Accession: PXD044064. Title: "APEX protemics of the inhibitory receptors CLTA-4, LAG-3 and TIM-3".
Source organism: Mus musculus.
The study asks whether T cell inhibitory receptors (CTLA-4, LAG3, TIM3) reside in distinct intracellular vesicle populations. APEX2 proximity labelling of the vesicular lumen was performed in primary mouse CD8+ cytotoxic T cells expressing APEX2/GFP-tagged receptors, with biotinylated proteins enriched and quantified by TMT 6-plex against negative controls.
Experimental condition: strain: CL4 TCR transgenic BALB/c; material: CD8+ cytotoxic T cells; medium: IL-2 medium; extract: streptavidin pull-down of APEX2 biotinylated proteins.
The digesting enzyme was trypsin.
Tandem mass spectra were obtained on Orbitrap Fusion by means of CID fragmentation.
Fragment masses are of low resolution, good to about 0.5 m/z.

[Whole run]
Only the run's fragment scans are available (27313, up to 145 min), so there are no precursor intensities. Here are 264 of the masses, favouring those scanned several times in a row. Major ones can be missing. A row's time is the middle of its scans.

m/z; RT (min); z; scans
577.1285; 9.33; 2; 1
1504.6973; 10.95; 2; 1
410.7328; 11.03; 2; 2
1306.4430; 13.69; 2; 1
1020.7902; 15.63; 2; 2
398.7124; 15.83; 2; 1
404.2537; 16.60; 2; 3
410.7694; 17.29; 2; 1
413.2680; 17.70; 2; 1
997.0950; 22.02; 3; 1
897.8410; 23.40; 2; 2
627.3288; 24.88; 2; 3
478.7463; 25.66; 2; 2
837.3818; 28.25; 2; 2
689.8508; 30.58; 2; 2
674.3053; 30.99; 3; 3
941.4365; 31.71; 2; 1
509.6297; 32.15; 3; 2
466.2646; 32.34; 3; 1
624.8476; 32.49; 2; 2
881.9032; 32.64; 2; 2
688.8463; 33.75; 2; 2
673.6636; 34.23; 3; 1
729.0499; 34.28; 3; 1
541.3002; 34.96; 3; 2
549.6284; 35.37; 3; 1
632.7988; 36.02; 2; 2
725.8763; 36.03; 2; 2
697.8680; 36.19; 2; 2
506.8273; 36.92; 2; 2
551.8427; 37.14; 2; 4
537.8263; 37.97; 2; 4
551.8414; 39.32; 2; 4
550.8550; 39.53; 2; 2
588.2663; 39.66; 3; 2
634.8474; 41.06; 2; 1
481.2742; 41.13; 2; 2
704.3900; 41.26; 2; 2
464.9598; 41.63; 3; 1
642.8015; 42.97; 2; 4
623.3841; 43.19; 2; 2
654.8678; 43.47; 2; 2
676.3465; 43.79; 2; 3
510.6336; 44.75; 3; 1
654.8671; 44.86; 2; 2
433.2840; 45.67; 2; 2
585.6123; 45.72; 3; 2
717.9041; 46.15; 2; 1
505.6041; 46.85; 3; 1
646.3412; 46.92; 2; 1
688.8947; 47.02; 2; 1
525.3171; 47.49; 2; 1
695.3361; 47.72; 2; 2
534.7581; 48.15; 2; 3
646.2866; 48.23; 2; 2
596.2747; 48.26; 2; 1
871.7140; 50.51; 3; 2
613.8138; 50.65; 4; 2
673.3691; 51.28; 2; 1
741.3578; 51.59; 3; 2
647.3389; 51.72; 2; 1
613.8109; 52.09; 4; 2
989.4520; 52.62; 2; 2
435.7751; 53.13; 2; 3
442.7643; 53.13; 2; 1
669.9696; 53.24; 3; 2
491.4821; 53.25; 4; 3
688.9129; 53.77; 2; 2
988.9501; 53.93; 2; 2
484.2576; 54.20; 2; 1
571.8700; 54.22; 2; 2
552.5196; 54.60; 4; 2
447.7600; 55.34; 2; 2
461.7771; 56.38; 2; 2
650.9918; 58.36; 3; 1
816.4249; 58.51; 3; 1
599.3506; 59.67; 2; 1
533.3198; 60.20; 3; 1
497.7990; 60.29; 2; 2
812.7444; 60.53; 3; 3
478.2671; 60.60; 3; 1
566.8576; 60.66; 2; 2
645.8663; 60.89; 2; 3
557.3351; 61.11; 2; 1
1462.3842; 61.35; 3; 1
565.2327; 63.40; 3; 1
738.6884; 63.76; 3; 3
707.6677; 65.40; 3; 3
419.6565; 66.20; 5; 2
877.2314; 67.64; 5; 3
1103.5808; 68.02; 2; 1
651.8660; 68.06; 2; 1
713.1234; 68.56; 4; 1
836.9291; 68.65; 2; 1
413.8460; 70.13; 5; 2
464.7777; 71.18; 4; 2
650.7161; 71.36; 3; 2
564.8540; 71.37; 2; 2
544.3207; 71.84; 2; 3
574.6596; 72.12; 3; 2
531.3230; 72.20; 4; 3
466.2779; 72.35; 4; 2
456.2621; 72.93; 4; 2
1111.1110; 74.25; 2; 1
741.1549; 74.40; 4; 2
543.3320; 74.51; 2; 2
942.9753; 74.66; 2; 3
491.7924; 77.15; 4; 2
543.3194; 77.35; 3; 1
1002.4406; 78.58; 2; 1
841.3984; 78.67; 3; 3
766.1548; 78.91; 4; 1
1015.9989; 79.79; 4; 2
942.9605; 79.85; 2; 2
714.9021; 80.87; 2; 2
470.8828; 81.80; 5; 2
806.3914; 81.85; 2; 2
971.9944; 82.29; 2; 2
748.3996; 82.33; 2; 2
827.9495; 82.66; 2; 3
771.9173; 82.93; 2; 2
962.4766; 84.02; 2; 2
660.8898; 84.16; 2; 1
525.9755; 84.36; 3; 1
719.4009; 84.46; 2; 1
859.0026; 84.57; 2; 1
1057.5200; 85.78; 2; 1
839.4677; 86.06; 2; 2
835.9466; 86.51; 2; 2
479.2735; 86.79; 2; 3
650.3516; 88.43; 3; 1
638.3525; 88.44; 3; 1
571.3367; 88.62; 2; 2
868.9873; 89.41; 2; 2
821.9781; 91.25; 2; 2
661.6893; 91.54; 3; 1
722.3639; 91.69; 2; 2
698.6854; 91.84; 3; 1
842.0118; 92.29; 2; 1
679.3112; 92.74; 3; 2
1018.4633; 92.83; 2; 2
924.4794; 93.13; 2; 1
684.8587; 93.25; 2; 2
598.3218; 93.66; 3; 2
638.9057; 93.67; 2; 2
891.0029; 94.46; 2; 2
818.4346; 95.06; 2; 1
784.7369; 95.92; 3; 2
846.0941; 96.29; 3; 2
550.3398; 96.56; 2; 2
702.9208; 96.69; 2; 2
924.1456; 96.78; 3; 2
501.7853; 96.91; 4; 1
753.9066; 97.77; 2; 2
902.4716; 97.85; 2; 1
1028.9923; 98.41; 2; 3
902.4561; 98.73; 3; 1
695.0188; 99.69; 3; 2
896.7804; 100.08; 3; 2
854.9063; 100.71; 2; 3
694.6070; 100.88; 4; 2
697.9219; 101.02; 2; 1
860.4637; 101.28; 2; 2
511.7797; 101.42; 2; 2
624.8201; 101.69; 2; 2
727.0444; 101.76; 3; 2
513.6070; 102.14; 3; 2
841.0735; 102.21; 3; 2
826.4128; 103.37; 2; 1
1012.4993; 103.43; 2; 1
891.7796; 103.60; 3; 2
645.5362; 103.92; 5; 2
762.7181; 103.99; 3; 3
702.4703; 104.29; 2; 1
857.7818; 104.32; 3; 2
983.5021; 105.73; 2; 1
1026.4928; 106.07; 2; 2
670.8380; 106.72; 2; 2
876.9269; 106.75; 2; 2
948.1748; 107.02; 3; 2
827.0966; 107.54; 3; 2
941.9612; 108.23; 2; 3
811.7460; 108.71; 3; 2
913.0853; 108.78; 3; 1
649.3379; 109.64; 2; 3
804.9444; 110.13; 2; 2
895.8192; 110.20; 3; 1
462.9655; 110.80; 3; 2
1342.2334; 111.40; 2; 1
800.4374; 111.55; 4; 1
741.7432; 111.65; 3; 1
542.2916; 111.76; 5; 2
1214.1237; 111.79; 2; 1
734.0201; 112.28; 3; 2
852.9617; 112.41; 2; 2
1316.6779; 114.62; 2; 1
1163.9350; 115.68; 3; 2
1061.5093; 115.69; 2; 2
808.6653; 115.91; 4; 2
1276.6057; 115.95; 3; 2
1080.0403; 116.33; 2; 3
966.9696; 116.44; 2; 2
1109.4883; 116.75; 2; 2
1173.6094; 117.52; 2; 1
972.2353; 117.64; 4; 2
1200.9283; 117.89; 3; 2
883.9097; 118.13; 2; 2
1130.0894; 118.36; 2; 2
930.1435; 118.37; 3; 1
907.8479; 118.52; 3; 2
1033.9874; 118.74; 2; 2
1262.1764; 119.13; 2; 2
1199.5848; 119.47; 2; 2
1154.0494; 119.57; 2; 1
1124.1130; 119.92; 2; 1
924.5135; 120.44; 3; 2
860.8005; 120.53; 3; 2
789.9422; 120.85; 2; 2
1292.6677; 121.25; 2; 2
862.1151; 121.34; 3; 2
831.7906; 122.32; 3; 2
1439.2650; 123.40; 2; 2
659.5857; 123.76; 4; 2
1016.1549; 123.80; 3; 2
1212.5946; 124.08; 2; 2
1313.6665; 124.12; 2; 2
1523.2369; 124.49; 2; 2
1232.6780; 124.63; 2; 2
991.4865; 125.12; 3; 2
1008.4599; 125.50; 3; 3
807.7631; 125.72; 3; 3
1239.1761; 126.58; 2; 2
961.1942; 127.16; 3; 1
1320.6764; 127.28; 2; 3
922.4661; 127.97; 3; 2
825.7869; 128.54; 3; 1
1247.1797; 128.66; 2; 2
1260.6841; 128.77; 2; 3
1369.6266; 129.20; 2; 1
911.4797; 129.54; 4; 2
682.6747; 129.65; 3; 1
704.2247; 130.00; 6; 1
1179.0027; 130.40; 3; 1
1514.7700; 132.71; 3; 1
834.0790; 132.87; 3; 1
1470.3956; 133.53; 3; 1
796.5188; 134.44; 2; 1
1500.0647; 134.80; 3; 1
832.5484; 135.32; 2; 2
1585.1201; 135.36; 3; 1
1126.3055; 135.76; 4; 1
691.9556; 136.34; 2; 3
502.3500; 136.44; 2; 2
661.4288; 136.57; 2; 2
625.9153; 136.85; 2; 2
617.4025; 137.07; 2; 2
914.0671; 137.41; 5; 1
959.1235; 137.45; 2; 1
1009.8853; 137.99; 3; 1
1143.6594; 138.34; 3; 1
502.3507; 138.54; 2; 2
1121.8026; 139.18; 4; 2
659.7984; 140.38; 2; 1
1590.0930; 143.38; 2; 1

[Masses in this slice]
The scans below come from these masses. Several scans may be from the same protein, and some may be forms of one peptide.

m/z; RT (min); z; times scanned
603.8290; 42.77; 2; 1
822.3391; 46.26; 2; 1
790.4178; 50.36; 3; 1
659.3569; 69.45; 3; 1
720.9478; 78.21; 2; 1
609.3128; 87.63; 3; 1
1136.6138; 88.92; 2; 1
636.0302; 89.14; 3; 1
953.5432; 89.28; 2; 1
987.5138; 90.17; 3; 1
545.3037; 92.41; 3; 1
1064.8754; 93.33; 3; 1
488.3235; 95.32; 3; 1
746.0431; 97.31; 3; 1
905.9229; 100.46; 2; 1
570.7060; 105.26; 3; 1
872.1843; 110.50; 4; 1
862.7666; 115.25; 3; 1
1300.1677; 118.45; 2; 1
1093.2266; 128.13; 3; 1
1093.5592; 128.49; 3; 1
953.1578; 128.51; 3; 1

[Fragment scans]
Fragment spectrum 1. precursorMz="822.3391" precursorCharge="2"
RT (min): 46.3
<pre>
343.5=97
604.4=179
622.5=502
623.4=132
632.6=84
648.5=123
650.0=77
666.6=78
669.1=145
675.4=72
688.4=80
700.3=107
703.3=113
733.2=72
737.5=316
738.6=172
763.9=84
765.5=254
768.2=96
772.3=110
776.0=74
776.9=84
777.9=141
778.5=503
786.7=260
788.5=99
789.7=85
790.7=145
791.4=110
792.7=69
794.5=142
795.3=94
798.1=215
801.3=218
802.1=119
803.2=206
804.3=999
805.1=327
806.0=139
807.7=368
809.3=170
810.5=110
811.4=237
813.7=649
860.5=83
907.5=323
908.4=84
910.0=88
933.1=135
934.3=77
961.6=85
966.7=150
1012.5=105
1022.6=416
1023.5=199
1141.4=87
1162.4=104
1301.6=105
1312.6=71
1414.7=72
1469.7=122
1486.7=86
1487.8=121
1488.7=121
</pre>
Annotated peaks: y5 622.5, y6 737.5, y8 1012.5, y9 1141.4, y10 1301.6, b1 343.5, b3 632.6, b4 792.7, b5 907.5, b6 1022.6, b10 1469.7, a9 1312.6, a3 or y5-H2O 604.4, prec-H2O++ 813.7, y5 isotope 623.4, y6 isotope 738.6, b5 isotope 908.4, b6 isotope 1023.5
Interpretation: (tmt)-LC(cam)EC(cam)DDASC(cam)ER
Confidence: almost certain, 99%
Protein: Integrin beta-7 (Itgb7, P26011)

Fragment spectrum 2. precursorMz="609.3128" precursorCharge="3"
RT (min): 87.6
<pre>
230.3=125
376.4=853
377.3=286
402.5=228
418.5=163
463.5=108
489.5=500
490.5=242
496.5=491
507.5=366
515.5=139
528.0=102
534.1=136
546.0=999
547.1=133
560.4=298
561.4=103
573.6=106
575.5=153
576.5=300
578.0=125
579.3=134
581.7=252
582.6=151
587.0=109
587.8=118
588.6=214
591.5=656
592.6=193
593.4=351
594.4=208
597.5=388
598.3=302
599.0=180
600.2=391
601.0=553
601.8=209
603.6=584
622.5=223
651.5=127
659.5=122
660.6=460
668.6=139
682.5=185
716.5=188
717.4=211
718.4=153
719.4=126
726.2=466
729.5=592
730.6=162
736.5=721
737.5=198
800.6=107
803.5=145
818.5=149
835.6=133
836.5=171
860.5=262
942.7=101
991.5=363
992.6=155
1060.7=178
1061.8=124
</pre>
Annotated peaks: y1 376.4, y2 507.5, y3 622.5, y4 736.5, y5 835.6, y5++ 418.5, y9++ 591.5, b5 716.5, b6 803.5, b6++ 402.5, b7 860.5, b8 991.5, b8++ 496.5, b9++ 546.0, b11++ 660.6, b12++ 726.2, y2-H2O 489.5, y5-NH3 818.5, b11-H2O++ 651.5, prec-H2O+++ 603.6, y1 isotope 377.3, y4 isotope 737.5, b8 isotope 992.6
Interpretation: (tmt)-VSNDASGMVNDMK(tmt)
Confidence: almost certain, 99%
Protein: Nuclear pore complex protein Nup214 (Nup214, Q80U93)

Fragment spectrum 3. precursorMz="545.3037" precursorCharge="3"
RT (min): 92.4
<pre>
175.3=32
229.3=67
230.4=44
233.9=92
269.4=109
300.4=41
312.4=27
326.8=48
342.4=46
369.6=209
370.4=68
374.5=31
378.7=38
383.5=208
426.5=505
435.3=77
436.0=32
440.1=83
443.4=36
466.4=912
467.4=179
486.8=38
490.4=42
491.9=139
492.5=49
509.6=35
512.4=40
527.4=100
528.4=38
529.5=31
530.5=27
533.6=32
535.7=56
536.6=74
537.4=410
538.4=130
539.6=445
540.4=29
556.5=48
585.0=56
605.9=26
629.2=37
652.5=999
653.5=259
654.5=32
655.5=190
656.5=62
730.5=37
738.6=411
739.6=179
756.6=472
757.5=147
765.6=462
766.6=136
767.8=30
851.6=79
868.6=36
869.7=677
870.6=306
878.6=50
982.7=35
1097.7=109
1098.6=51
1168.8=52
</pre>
Annotated peaks: y1 175.3, y2 312.4, y4 466.4, y4++ 233.9, y5 537.4, y5++ 269.4, y6 652.5, y6++ 326.8, y7 765.6, y7++ 383.5, y8 878.6, y8++ 440.1, y9++ 490.4, b2 556.5, b3 655.5, b4 756.6, b5 869.7, b6 982.7, b6++ 491.9, b7 1097.7, b8 1168.8, b8++ 585.0, b11++ 730.5, b4-H2O 738.6, b5-H2O 851.6, prec-H2O+++ 539.6, y4 isotope 467.4, y6 isotope 653.5, b3 isotope 656.5, b4-H2O isotope 739.6, b4 isotope 757.5, y7 isotope 766.6, b5 isotope 870.6, b7 isotope 1098.6
Interpretation: (tmt)-YYVTIIDAPGHR
Confidence: almost certain, 99%
Protein: Elongation factor 1-alpha 1 (Eef1a1, P10126)

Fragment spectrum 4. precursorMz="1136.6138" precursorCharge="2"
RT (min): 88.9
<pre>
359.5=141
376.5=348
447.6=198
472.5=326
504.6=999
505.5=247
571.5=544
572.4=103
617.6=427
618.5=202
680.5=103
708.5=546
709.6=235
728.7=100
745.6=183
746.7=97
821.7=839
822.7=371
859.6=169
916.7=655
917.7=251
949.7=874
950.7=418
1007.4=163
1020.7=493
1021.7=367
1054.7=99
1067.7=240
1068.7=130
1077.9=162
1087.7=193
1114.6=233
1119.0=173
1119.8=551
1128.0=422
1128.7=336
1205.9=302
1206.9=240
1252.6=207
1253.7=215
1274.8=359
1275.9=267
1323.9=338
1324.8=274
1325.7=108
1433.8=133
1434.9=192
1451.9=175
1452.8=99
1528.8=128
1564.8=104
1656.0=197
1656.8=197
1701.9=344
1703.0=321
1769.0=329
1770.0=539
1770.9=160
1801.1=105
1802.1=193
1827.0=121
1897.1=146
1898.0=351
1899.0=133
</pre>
Annotated peaks: -
Interpretation: none found

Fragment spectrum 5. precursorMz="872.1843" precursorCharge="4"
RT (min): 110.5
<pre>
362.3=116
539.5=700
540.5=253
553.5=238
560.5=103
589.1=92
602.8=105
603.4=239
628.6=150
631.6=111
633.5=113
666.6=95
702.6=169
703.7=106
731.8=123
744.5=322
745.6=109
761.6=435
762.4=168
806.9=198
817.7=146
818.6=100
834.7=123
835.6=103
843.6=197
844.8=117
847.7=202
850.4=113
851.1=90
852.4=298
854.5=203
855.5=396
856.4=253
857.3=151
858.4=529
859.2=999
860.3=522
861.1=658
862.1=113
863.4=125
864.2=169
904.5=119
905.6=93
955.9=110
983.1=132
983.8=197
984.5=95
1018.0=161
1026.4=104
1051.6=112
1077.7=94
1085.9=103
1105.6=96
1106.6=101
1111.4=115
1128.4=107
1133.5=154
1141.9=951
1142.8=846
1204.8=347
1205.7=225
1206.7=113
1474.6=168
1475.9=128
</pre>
Annotated peaks: y5 539.5, y6 702.6, y8 904.5, y9 1051.6, y18++ 1141.9, y18+++ 761.6, b4 560.5, b5 631.6, b6 744.5, b7 843.6, b9 1105.6, b10 1204.8, b13++ 858.4, b23++ 1474.6, y5 isotope 540.5, b6 isotope 745.6, b7 isotope 844.8, b10 isotope 1205.7
Interpretation: (tmt)-SGDAAIVDM(ox)VPGK(tmt)PM(ox)C(cam)VESFSDYPPLGR
Confidence: less likely, 35%
Protein: Elongation factor 1-alpha 1 (Eef1a1, P10126), if the peptide is right

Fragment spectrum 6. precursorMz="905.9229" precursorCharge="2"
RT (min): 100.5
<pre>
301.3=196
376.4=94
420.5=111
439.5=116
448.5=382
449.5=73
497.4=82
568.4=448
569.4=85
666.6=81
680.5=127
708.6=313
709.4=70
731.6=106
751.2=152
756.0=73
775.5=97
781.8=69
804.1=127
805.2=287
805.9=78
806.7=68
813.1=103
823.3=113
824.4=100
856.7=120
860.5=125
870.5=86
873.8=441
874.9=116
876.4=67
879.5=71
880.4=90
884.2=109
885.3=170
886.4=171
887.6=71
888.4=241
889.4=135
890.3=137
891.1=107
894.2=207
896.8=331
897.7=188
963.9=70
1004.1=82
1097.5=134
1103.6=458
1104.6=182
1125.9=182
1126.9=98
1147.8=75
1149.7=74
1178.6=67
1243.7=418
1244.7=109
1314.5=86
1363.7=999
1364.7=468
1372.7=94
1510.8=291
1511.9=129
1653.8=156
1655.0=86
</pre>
Annotated peaks: y3 439.5, y4 568.4, y8 1103.6, y10 1363.7, y11 1510.8, y11++ 756.0, b1 301.3, b2 448.5, b4 708.6, b8 1243.7, b9 1372.7, a2 420.5, a4 680.5, prec-H2O++ 896.8, b2 isotope 449.5, y4 isotope 569.4, b4 isotope 709.4, y8 isotope 1104.6, b8 isotope 1244.7, y10 isotope 1364.7, y11 isotope 1511.9
Interpretation: (tmt)-AFPYPC(cam)YDEYTR
Confidence: almost certain, 98%
Protein: Granzyme A (Gzma, P11032)

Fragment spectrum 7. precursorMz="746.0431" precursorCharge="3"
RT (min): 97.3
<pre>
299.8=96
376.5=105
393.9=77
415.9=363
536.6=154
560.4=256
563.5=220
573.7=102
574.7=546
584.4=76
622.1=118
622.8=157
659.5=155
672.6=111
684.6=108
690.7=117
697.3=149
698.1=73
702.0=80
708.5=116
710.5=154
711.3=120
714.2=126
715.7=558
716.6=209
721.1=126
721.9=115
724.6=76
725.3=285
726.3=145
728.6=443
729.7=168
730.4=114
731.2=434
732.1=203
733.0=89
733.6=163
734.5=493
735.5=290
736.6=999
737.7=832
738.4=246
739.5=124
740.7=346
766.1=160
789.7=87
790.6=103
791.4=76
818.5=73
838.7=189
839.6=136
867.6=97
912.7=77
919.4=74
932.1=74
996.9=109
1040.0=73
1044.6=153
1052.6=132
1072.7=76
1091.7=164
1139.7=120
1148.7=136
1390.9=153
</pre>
Annotated peaks: -
Interpretation: unknown

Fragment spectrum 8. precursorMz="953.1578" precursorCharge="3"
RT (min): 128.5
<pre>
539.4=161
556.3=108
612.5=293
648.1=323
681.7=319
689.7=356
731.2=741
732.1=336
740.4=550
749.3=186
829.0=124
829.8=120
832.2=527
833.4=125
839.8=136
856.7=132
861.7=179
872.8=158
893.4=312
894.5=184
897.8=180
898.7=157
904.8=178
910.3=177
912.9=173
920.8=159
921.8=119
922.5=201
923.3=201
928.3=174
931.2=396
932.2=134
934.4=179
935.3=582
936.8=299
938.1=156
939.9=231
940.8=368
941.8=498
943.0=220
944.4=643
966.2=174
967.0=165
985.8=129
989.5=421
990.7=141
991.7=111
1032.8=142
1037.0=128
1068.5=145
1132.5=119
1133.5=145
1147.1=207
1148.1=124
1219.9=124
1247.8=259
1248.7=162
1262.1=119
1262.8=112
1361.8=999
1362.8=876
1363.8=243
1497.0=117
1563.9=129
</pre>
Annotated peaks: y9 989.5, y12 1361.8, y12++ 681.7, y14 1563.9, b3 539.4, b9++ 612.5, b10++ 648.1, b12++ 749.3, b14++ 861.7, b15++ 935.3, b20++ 1219.9, y9 isotope 990.7, y12 isotope 1362.8
Interpretation: (tmt)-GHN(deam)GWVTQIATTPQFPDMILSASR
Confidence: about even, 60%
Protein: Small ribosomal subunit protein RACK1 (Rack1, P68040), if the peptide is right

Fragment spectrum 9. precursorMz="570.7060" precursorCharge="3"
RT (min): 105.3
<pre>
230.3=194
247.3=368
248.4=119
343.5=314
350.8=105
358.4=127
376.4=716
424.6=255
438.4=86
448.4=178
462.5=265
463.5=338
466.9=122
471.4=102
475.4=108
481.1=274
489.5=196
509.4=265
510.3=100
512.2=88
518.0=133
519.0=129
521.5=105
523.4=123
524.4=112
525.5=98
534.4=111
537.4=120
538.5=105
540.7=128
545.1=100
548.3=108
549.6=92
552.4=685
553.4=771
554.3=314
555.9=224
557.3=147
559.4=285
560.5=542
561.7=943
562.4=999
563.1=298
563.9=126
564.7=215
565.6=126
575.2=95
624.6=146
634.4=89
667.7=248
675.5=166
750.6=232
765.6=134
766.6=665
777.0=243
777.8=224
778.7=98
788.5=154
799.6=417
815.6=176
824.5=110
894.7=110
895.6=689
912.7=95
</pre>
Annotated peaks: y1 376.4, y2 463.5, y5 750.6, b3++ 424.6, b4++ 481.1, b5++ 509.4, b6++ 575.2, b7++ 624.6, y1-H2O 358.4, y3 or y8++ 562.4
Interpretation: (tmt)-K(tmt)LFIGMVSK(tmt)
Confidence: almost certain, 98%
Protein: CUGBP Elav-like family member 2 (Celf2, Q9Z0H4)

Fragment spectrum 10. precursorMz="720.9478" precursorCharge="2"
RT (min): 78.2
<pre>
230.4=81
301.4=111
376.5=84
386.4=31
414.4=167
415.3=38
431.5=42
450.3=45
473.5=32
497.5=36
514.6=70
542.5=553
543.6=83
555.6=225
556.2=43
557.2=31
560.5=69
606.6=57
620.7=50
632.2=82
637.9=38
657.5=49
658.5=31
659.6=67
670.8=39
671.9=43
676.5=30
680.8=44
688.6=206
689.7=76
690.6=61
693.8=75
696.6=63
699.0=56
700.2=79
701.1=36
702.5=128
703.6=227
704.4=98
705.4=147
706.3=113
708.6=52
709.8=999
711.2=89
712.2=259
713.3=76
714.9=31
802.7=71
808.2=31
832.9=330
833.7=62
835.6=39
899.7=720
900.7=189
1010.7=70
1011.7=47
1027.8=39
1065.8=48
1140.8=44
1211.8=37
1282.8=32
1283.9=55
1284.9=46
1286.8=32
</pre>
Annotated peaks: y1 376.5, y3 606.6, y5 802.7, y6 899.7, y7 1027.8, y8 1140.8, b1 301.4, b2 414.4, b3 542.5, b6 835.6, b8 1065.8, y4-NH3 688.6, y7-NH3 1010.7, a2 386.4, a5 708.6, prec-H2O++ 712.2, b2 isotope 415.3, b3 isotope 543.6, y4-NH3 isotope 689.7, y6 isotope 900.7, y7-NH3 isotope 1011.7
Interpretation: (tmt)-ALQPPVTEK(tmt)
Confidence: almost certain, 99%
Protein: Nuclear pore complex protein Nup214 (Nup214, Q80U93)

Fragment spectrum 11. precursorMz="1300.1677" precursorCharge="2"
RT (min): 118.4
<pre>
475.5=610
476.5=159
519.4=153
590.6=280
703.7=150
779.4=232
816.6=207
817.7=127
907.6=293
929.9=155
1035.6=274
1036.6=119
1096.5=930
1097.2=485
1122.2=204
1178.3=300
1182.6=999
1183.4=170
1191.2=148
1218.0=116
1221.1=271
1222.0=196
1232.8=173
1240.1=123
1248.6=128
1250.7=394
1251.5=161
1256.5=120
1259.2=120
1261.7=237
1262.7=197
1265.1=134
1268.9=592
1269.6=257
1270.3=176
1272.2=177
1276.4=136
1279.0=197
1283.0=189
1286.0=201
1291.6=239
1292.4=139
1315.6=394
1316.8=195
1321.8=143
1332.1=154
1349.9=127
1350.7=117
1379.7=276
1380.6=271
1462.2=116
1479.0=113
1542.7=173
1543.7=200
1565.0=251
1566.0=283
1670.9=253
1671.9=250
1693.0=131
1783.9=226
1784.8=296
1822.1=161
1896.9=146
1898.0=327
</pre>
Annotated peaks: y2 475.5, y3 590.6, y4 703.7, y5 816.6, y6 929.9, y9 1349.9, y11 1565.0, y12 1693.0, b2 519.4, b4 779.4, b5 907.6, b6 1035.6, b8 1250.7, b9 1379.7, b10 1542.7, b11 1670.9, b12 1783.9, b13 1896.9, b8-H2O 1232.8, prec-H2O++ 1291.6, y2 isotope 476.5, y5 isotope 817.7, b6 isotope 1036.6, b8 isotope 1251.5, y9 isotope 1350.7, b9 isotope 1380.6, b10 isotope 1543.7, y11 isotope 1566.0, b11 isotope 1671.9, b12 isotope 1784.8
Interpretation: (tmt)-C(cam)EMEQQSQEYQILLDVK(tmt)
Confidence: almost certain, 99%
Protein: Keratin, type I cytoskeletal 16 (KRT16, P08779, Homo sapiens) (or a close relative), a common contaminant

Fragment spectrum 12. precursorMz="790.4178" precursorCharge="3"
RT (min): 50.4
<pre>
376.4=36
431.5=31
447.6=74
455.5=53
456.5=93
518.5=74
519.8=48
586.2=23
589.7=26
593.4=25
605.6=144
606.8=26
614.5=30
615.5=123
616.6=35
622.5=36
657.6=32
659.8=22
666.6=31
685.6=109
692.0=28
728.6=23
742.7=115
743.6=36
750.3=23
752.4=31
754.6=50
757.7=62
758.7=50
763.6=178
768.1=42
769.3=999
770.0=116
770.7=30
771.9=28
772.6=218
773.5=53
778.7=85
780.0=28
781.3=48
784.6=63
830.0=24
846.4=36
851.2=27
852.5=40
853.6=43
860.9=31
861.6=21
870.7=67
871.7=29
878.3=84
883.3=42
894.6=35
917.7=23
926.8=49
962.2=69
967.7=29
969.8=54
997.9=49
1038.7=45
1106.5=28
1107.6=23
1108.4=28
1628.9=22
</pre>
Annotated peaks: y1 376.4, y2 447.6, y3 518.5, y4 605.6, y5 742.7, y6 870.7, y7 969.8, y11++ 666.6, y16++ 878.3, b2 431.5, b4 615.5, b8 967.7, b9 1038.7, b16++ 883.3, b17++ 926.8, b18++ 962.2, y6-NH3 853.6, b13-H2O++ 692.0, y4 isotope 606.8, b4 isotope 616.6, y5 isotope 743.6, y6 isotope 871.7
Interpretation: (tmt)-SNPSPPSAAM(ox)GSAVQHSAAK(tmt)
Confidence: almost certain, 99%
Protein: Nuclear pore complex protein Nup214 (Nup214, Q80U93)

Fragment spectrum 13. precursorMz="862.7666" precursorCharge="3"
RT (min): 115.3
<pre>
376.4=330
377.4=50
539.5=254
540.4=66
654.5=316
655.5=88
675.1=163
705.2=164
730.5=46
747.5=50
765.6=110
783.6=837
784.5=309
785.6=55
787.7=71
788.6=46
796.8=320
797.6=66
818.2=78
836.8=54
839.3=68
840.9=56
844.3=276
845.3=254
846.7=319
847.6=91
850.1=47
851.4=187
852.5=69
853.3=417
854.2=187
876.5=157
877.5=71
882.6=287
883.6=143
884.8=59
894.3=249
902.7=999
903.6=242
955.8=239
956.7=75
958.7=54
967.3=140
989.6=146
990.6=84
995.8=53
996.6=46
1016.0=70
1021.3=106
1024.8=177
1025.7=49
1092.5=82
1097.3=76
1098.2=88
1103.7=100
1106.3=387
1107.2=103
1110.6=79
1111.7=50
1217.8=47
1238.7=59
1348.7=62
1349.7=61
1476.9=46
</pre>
Annotated peaks: y1 376.4, y2 539.5, y3 654.5, y4 783.6, y5 882.6, y6 995.8, y7 1110.6, y8 1238.7, y15++ 1021.3, b5 747.5, b6 876.5, b7 989.6, b8 1103.7, b9 1217.8, b10 1348.7, b10++ 675.1, b11 1476.9, b12++ 796.8, b13++ 853.3, b14++ 902.7, b15++ 967.3, b16++ 1024.8, b17++ 1106.3, y4-H2O 765.6, b17-H2O++ 1097.3, y1 isotope 377.4, y2 isotope 540.4, y3 isotope 655.5, y4 isotope 784.5, b6 isotope 877.5, y5 isotope 883.6, b7 isotope 990.6, y7 isotope 1111.7, b10 isotope 1349.7
Interpretation: (tmt)-TSQNSELNNMQDLVEDYK(tmt)
Confidence: almost certain, 99%
Protein: Keratin, type II cytoskeletal 2 epidermal (KRT2, P35908, Homo sapiens) (or a close relative), a common contaminant

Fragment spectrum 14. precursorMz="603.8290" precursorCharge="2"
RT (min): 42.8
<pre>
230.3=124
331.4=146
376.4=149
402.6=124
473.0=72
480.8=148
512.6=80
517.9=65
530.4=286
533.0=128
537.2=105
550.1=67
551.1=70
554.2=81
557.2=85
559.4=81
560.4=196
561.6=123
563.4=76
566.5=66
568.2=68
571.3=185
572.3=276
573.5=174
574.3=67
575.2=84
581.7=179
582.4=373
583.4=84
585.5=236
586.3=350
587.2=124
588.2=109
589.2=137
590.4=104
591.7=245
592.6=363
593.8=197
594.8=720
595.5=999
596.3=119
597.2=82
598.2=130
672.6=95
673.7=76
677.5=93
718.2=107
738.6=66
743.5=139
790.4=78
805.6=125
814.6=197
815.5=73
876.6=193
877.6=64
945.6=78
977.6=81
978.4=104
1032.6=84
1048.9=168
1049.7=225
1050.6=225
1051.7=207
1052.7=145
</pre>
Annotated peaks: y7 677.5, y8 805.6, y9 876.6, b1 331.4, b3 530.4, b5 672.6, b6 743.5, b7 814.6, b8 945.6, b9 1032.6, prec-H2O++ 594.8, b7 isotope 815.5, y9 isotope 877.6
Interpretation: (tmt)-TAQAAAAMSR
Confidence: almost certain, 99%
Protein: Galactokinase (Galk1, Q9R0N0)

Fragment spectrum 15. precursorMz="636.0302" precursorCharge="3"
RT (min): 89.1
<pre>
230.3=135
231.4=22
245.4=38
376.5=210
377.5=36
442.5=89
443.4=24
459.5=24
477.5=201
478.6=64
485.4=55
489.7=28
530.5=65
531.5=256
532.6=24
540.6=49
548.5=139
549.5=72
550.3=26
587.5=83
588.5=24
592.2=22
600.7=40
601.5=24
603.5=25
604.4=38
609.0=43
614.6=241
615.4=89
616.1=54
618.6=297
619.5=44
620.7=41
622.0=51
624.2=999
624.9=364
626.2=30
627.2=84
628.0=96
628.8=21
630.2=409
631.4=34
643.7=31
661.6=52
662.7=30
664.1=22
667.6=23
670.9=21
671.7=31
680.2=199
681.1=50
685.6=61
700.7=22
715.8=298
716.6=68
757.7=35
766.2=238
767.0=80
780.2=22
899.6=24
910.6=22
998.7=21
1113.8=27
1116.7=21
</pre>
Annotated peaks: y1 376.5, y2 477.5, y3 548.5, y4 661.6, y10++ 620.7, b2 442.5, b4 667.6, b7 910.6, b11++ 680.2, b12++ 715.8, b13++ 766.2, y2-H2O 459.5, y3-H2O 530.5, y3-NH3 531.5, y4-H2O 643.7, b10-H2O++ 614.6, prec-H2O+++ 630.2, y1 isotope 377.5, b2 isotope 443.4, y2 isotope 478.6, y3-NH3 isotope 532.6
Interpretation: (tmt)-VIPQGADSTM(ox)LATK(tmt)
Confidence: almost certain, 99%
Protein: Nuclear pore complex protein Nup214 (Nup214, Q80U93)

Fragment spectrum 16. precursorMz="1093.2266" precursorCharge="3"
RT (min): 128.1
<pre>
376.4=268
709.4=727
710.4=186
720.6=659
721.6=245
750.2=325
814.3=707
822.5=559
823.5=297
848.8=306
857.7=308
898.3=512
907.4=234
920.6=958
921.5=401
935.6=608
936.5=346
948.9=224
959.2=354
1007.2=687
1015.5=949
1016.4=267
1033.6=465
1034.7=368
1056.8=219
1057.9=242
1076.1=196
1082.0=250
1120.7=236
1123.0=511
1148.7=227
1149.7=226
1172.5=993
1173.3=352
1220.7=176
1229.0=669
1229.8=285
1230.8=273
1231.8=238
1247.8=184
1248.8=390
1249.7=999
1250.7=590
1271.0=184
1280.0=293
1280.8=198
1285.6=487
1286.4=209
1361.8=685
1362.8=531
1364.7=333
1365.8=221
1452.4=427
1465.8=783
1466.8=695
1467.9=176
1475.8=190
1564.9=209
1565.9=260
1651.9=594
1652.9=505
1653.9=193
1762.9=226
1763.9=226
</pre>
Annotated peaks: y3 376.4, y6 709.4, y7 822.5, y8 935.6, y9 1034.7, y10 1148.7, y11 1249.7, y12 1364.7, y13 1465.8, y14 1564.9, y15 1651.9, y17++ 959.2, y23++ 1280.0, b4 720.6, b6 920.6, b7 1033.6, b8 1120.7, b9 1248.8, b10 1361.8, b11++ 750.2, b12++ 814.3, b13++ 857.7, b14++ 907.4, b19++ 1172.5, b20++ 1229.0, b21++ 1285.6, y16-NH3 1762.9, b15-H2O++ 948.9, b17-H2O++ 1056.8, a9 1220.7, b16++ or y18++ 1015.5, b18++ or y20++ 1123.0, y6 isotope 710.4, b4 isotope 721.6, y7 isotope 823.5, b6 isotope 921.5, y8 isotope 936.5, y11 isotope 1250.7, b10 isotope 1362.8, y12 isotope 1365.8, y13 isotope 1466.8, y15 isotope 1652.9, y16-NH3 isotope 1763.9
Interpretation: (tmt)-VLYDAEISQIHQSVTDTNVILSMDNSR
Confidence: almost certain, 99%
Protein: Keratin, type II cytoskeletal 2 epidermal (KRT2, P35908, Homo sapiens) (or a close relative), a common contaminant

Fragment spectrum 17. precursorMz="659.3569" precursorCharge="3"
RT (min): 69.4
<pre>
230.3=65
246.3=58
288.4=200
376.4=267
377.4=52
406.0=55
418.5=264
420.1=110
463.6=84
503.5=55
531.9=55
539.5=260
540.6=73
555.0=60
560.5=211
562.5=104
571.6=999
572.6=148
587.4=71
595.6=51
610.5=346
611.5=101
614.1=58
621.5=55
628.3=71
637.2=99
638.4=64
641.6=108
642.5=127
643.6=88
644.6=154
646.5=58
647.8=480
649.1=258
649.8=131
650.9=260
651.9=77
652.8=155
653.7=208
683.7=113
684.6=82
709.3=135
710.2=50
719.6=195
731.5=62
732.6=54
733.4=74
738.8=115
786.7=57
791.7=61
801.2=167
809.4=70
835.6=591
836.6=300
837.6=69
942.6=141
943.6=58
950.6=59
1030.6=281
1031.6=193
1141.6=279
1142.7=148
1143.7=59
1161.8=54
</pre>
Annotated peaks: y1 376.4, y2 539.5, y3 610.5, y5 835.6, y5++ 418.5, y6 950.6, y10++ 647.8, y13++ 809.4, b6++ 420.1, b7++ 463.6, b9 1141.6, b9++ 571.6, b12++ 719.6, b13++ 801.2, b9-H2O++ 562.5, prec-H2O+++ 653.7, y1 isotope 377.4, y2 isotope 540.6, y3 isotope 611.5, y5 isotope 836.6, b9 isotope 1142.7
Interpretation: (tmt)-EVHSGVSTDPQAYK(tmt)
Confidence: almost certain, 99%
Protein: T-cell receptor beta-2 chain C region (P01851)

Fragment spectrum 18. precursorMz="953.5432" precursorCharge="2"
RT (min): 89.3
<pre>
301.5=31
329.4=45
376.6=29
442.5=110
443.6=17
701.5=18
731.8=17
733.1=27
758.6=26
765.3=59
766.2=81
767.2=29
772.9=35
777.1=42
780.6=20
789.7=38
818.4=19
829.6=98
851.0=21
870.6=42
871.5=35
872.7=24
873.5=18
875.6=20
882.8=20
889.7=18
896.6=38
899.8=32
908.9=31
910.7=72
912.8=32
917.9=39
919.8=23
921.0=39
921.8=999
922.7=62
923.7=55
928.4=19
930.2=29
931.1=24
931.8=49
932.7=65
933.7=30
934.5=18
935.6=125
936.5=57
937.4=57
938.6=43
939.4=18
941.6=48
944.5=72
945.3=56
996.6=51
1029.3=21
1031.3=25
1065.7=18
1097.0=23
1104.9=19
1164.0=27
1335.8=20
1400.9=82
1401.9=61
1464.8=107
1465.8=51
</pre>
Same neutral mass as scan 15, at another charge and at about the same time. Recurring here: that scan's b2, b7 and y1.
Annotated peaks: y1 376.6, y7 996.6, y12 1464.8, y12++ 733.1, y13++ 789.7, b1 329.4, b2 442.5, b7 910.7, a1 301.5, b2 isotope 443.6, y12 isotope 1465.8
Interpretation: (tmt)-VIPQGADSTM(ox)LATK(tmt)
Confidence: highly likely, 90%
Protein: Nuclear pore complex protein Nup214 (Nup214, Q80U93)

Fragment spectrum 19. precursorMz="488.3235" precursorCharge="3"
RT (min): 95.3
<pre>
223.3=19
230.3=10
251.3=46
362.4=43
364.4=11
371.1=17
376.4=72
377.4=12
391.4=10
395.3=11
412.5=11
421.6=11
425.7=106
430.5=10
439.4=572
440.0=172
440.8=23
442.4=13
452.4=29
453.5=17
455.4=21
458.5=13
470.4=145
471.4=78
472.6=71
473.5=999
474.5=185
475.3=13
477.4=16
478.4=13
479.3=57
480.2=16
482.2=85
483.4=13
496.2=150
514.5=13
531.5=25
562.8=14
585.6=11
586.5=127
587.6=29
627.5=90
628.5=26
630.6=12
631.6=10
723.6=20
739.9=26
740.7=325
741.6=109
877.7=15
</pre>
Annotated peaks: y1 376.4, y2 473.5, y3 586.5, y4 723.6, b4 627.5, b5 740.7, b6 877.7, b6++ 439.4, b7++ 496.2, y2-H2O 455.4, y1 isotope 377.4, y2 isotope 474.5, y3 isotope 587.6, b4 isotope 628.5, b5 isotope 741.6
Interpretation: (tmt)-NVAILHLPK(tmt)
Confidence: almost certain, 98%
Protein: Granzyme A (Gzma, P11032)

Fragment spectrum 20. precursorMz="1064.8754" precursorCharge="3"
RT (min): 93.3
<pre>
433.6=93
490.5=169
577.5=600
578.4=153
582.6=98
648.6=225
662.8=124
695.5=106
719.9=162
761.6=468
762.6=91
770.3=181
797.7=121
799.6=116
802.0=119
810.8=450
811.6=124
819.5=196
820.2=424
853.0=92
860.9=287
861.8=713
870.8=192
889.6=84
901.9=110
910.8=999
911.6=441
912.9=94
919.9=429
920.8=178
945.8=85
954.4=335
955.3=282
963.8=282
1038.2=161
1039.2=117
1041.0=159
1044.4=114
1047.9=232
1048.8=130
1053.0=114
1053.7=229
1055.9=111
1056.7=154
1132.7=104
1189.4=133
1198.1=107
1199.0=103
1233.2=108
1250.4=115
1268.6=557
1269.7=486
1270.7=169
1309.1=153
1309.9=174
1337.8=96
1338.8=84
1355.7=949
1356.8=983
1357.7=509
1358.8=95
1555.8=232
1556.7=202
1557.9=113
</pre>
Annotated peaks: y2 433.6, y3 490.5, y4 577.5, y5 648.6, y6 799.6, y9 1056.7, y11 1268.6, y12 1355.7, y14 1555.8, b3 582.6, b4 695.5, b6 889.6, b15++ 919.9, b21++ 1198.1, b23++ 1309.1, y12-H2O 1337.8, b13-H2O++ 810.8, b15-H2O++ 910.8, b16-H2O++ 954.4, b12++ or y14-NH3++ 770.3, y4 isotope 578.4, y11 isotope 1269.7, y12-H2O isotope 1338.8, y12 isotope 1356.8, y14 isotope 1556.7
Interpretation: (tmt)-TNHIGHTGYLNTVTVSPDGSLC(triox)ASGGK(tmt)
Confidence: highly likely, 90%
Protein: Small ribosomal subunit protein RACK1 (Rack1, P68040)

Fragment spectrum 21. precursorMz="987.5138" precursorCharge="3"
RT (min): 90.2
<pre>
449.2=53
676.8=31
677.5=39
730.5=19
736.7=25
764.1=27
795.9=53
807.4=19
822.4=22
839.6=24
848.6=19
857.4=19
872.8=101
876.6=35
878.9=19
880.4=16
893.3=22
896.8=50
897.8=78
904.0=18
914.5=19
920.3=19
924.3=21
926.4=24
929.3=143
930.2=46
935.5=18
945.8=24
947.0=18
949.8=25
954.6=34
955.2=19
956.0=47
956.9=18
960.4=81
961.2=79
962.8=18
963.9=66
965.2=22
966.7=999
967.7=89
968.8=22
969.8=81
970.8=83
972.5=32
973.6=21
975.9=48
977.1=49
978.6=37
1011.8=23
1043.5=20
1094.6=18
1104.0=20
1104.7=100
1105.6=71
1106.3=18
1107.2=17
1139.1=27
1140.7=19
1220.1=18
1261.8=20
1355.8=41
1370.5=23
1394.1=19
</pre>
Annotated peaks: y3 896.8, y4 1011.8, y11++ 929.3, b6 876.6, b8 1104.7, b15-H2O++ 966.7, b8 isotope 1105.6
Interpretation: (tmt)-TSQNSELN(deam)NM(ox)QDLVEDYK(tmt)K(tmt)
Confidence: less likely, 35%
Protein: Keratin, type II cytoskeletal 2 epidermal (KRT2, P35908, Homo sapiens) (or a close relative), a common contaminant, if the peptide is right

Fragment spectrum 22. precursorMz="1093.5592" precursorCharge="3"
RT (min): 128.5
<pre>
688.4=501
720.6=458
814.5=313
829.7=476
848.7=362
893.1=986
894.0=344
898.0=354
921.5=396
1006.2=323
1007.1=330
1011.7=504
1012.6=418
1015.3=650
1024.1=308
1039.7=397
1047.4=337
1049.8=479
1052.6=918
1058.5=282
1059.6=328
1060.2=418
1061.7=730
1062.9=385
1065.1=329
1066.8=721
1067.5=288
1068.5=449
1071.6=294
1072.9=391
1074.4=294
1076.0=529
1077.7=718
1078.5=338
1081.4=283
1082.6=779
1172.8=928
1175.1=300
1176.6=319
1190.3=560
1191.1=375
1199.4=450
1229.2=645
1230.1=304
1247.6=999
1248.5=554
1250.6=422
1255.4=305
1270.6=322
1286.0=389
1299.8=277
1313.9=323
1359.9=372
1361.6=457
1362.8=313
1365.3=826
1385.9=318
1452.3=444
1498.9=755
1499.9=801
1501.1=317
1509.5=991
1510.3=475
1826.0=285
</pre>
Annotated peaks: y11 1250.6, y12 1365.3, b10 1361.6, b19++ 1172.8, b20++ 1229.2, b21++ 1286.0, b24++ 1452.3, b25++ 1509.5, b10 isotope 1362.8
Interpretation: (tmt)-VLYDAEISQIHQSVTDTN(deam)VILSMDNSR
Confidence: less likely, 25%
Protein: Keratin, type II cytoskeletal 2 epidermal (KRT2, P35908, Homo sapiens) (or a close relative), a common contaminant, if the peptide is right

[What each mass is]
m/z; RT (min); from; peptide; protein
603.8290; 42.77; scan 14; (tmt)-TAQAAAAMSR; Galk1
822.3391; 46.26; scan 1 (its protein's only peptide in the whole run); (tmt)-LC(cam)EC(cam)DDASC(cam)ER; Itgb7 (rests on one peptide)
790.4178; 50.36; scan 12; (tmt)-SNPSPPSAAM(ox)GSAVQHSAAK(tmt); Nup214
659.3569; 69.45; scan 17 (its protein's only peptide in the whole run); (tmt)-EVHSGVSTDPQAYK(tmt); T-cell receptor beta-2 chain C region (P01851) (rests on one peptide)
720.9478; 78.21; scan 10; (tmt)-ALQPPVTEK(tmt); Nup214
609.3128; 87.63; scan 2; (tmt)-VSNDASGMVNDMK(tmt); Nup214
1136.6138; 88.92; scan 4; unlabelled; -
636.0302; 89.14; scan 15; (tmt)-VIPQGADSTM(ox)LATK(tmt); Nup214
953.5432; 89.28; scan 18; (tmt)-VIPQGADSTM(ox)LATK(tmt); Nup214
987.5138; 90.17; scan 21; (tmt)-TSQNSELN(deam)NM(ox)QDLVEDYK(tmt)K(tmt) (only a guess); KRT2 of Homo sapiens (or a close relative), a contaminant, if the peptide is right
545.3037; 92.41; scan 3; (tmt)-YYVTIIDAPGHR; Eef1a1
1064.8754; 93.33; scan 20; (tmt)-TNHIGHTGYLNTVTVSPDGSLC(triox)ASGGK(tmt); Rack1
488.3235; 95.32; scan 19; (tmt)-NVAILHLPK(tmt); Gzma
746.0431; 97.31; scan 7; unlabelled; -
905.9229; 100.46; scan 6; (tmt)-AFPYPC(cam)YDEYTR; Gzma
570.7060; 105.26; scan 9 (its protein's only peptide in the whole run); (tmt)-K(tmt)LFIGMVSK(tmt); Celf2 (rests on one peptide)
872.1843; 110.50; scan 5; (tmt)-SGDAAIVDM(ox)VPGK(tmt)PM(ox)C(cam)VESFSDYPPLGR (only a guess); Eef1a1, if the peptide is right
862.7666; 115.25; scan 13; (tmt)-TSQNSELNNMQDLVEDYK(tmt); KRT2 of Homo sapiens (or a close relative), a contaminant
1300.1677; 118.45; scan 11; (tmt)-C(cam)EMEQQSQEYQILLDVK(tmt); KRT16 of Homo sapiens (or a close relative), a contaminant
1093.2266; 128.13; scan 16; (tmt)-VLYDAEISQIHQSVTDTNVILSMDNSR; KRT2 of Homo sapiens (or a close relative), a contaminant
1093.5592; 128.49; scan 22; (tmt)-VLYDAEISQIHQSVTDTN(deam)VILSMDNSR (only a guess); KRT2 of Homo sapiens (or a close relative), a contaminant, if the peptide is right
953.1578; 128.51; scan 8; (tmt)-GHN(deam)GWVTQIATTPQFPDMILSASR (uncertain); Rack1, if the peptide is right

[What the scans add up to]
- Scans 2, 10, 12, 15 and 18: 4 peptides of Nuclear pore complex protein Nup214 (Nup214, Q80U93). These scans cover residues 144-156, 677-685, 1066-1079 and 1136-1155 of its 2085 residues.
- Scans 6 and 19: 2 peptides of Granzyme A (Gzma, P11032). These scans cover residues 99-110 and 128-136 of its 260 residues.
- Scans 13 and 16: 2 peptides of Keratin, type II cytoskeletal 2 epidermal (KRT2, P35908, Homo sapiens), a common contaminant. These scans cover residues 248-265 and 315-341 of its 639 residues. Scans 21 and 22 may belong here too.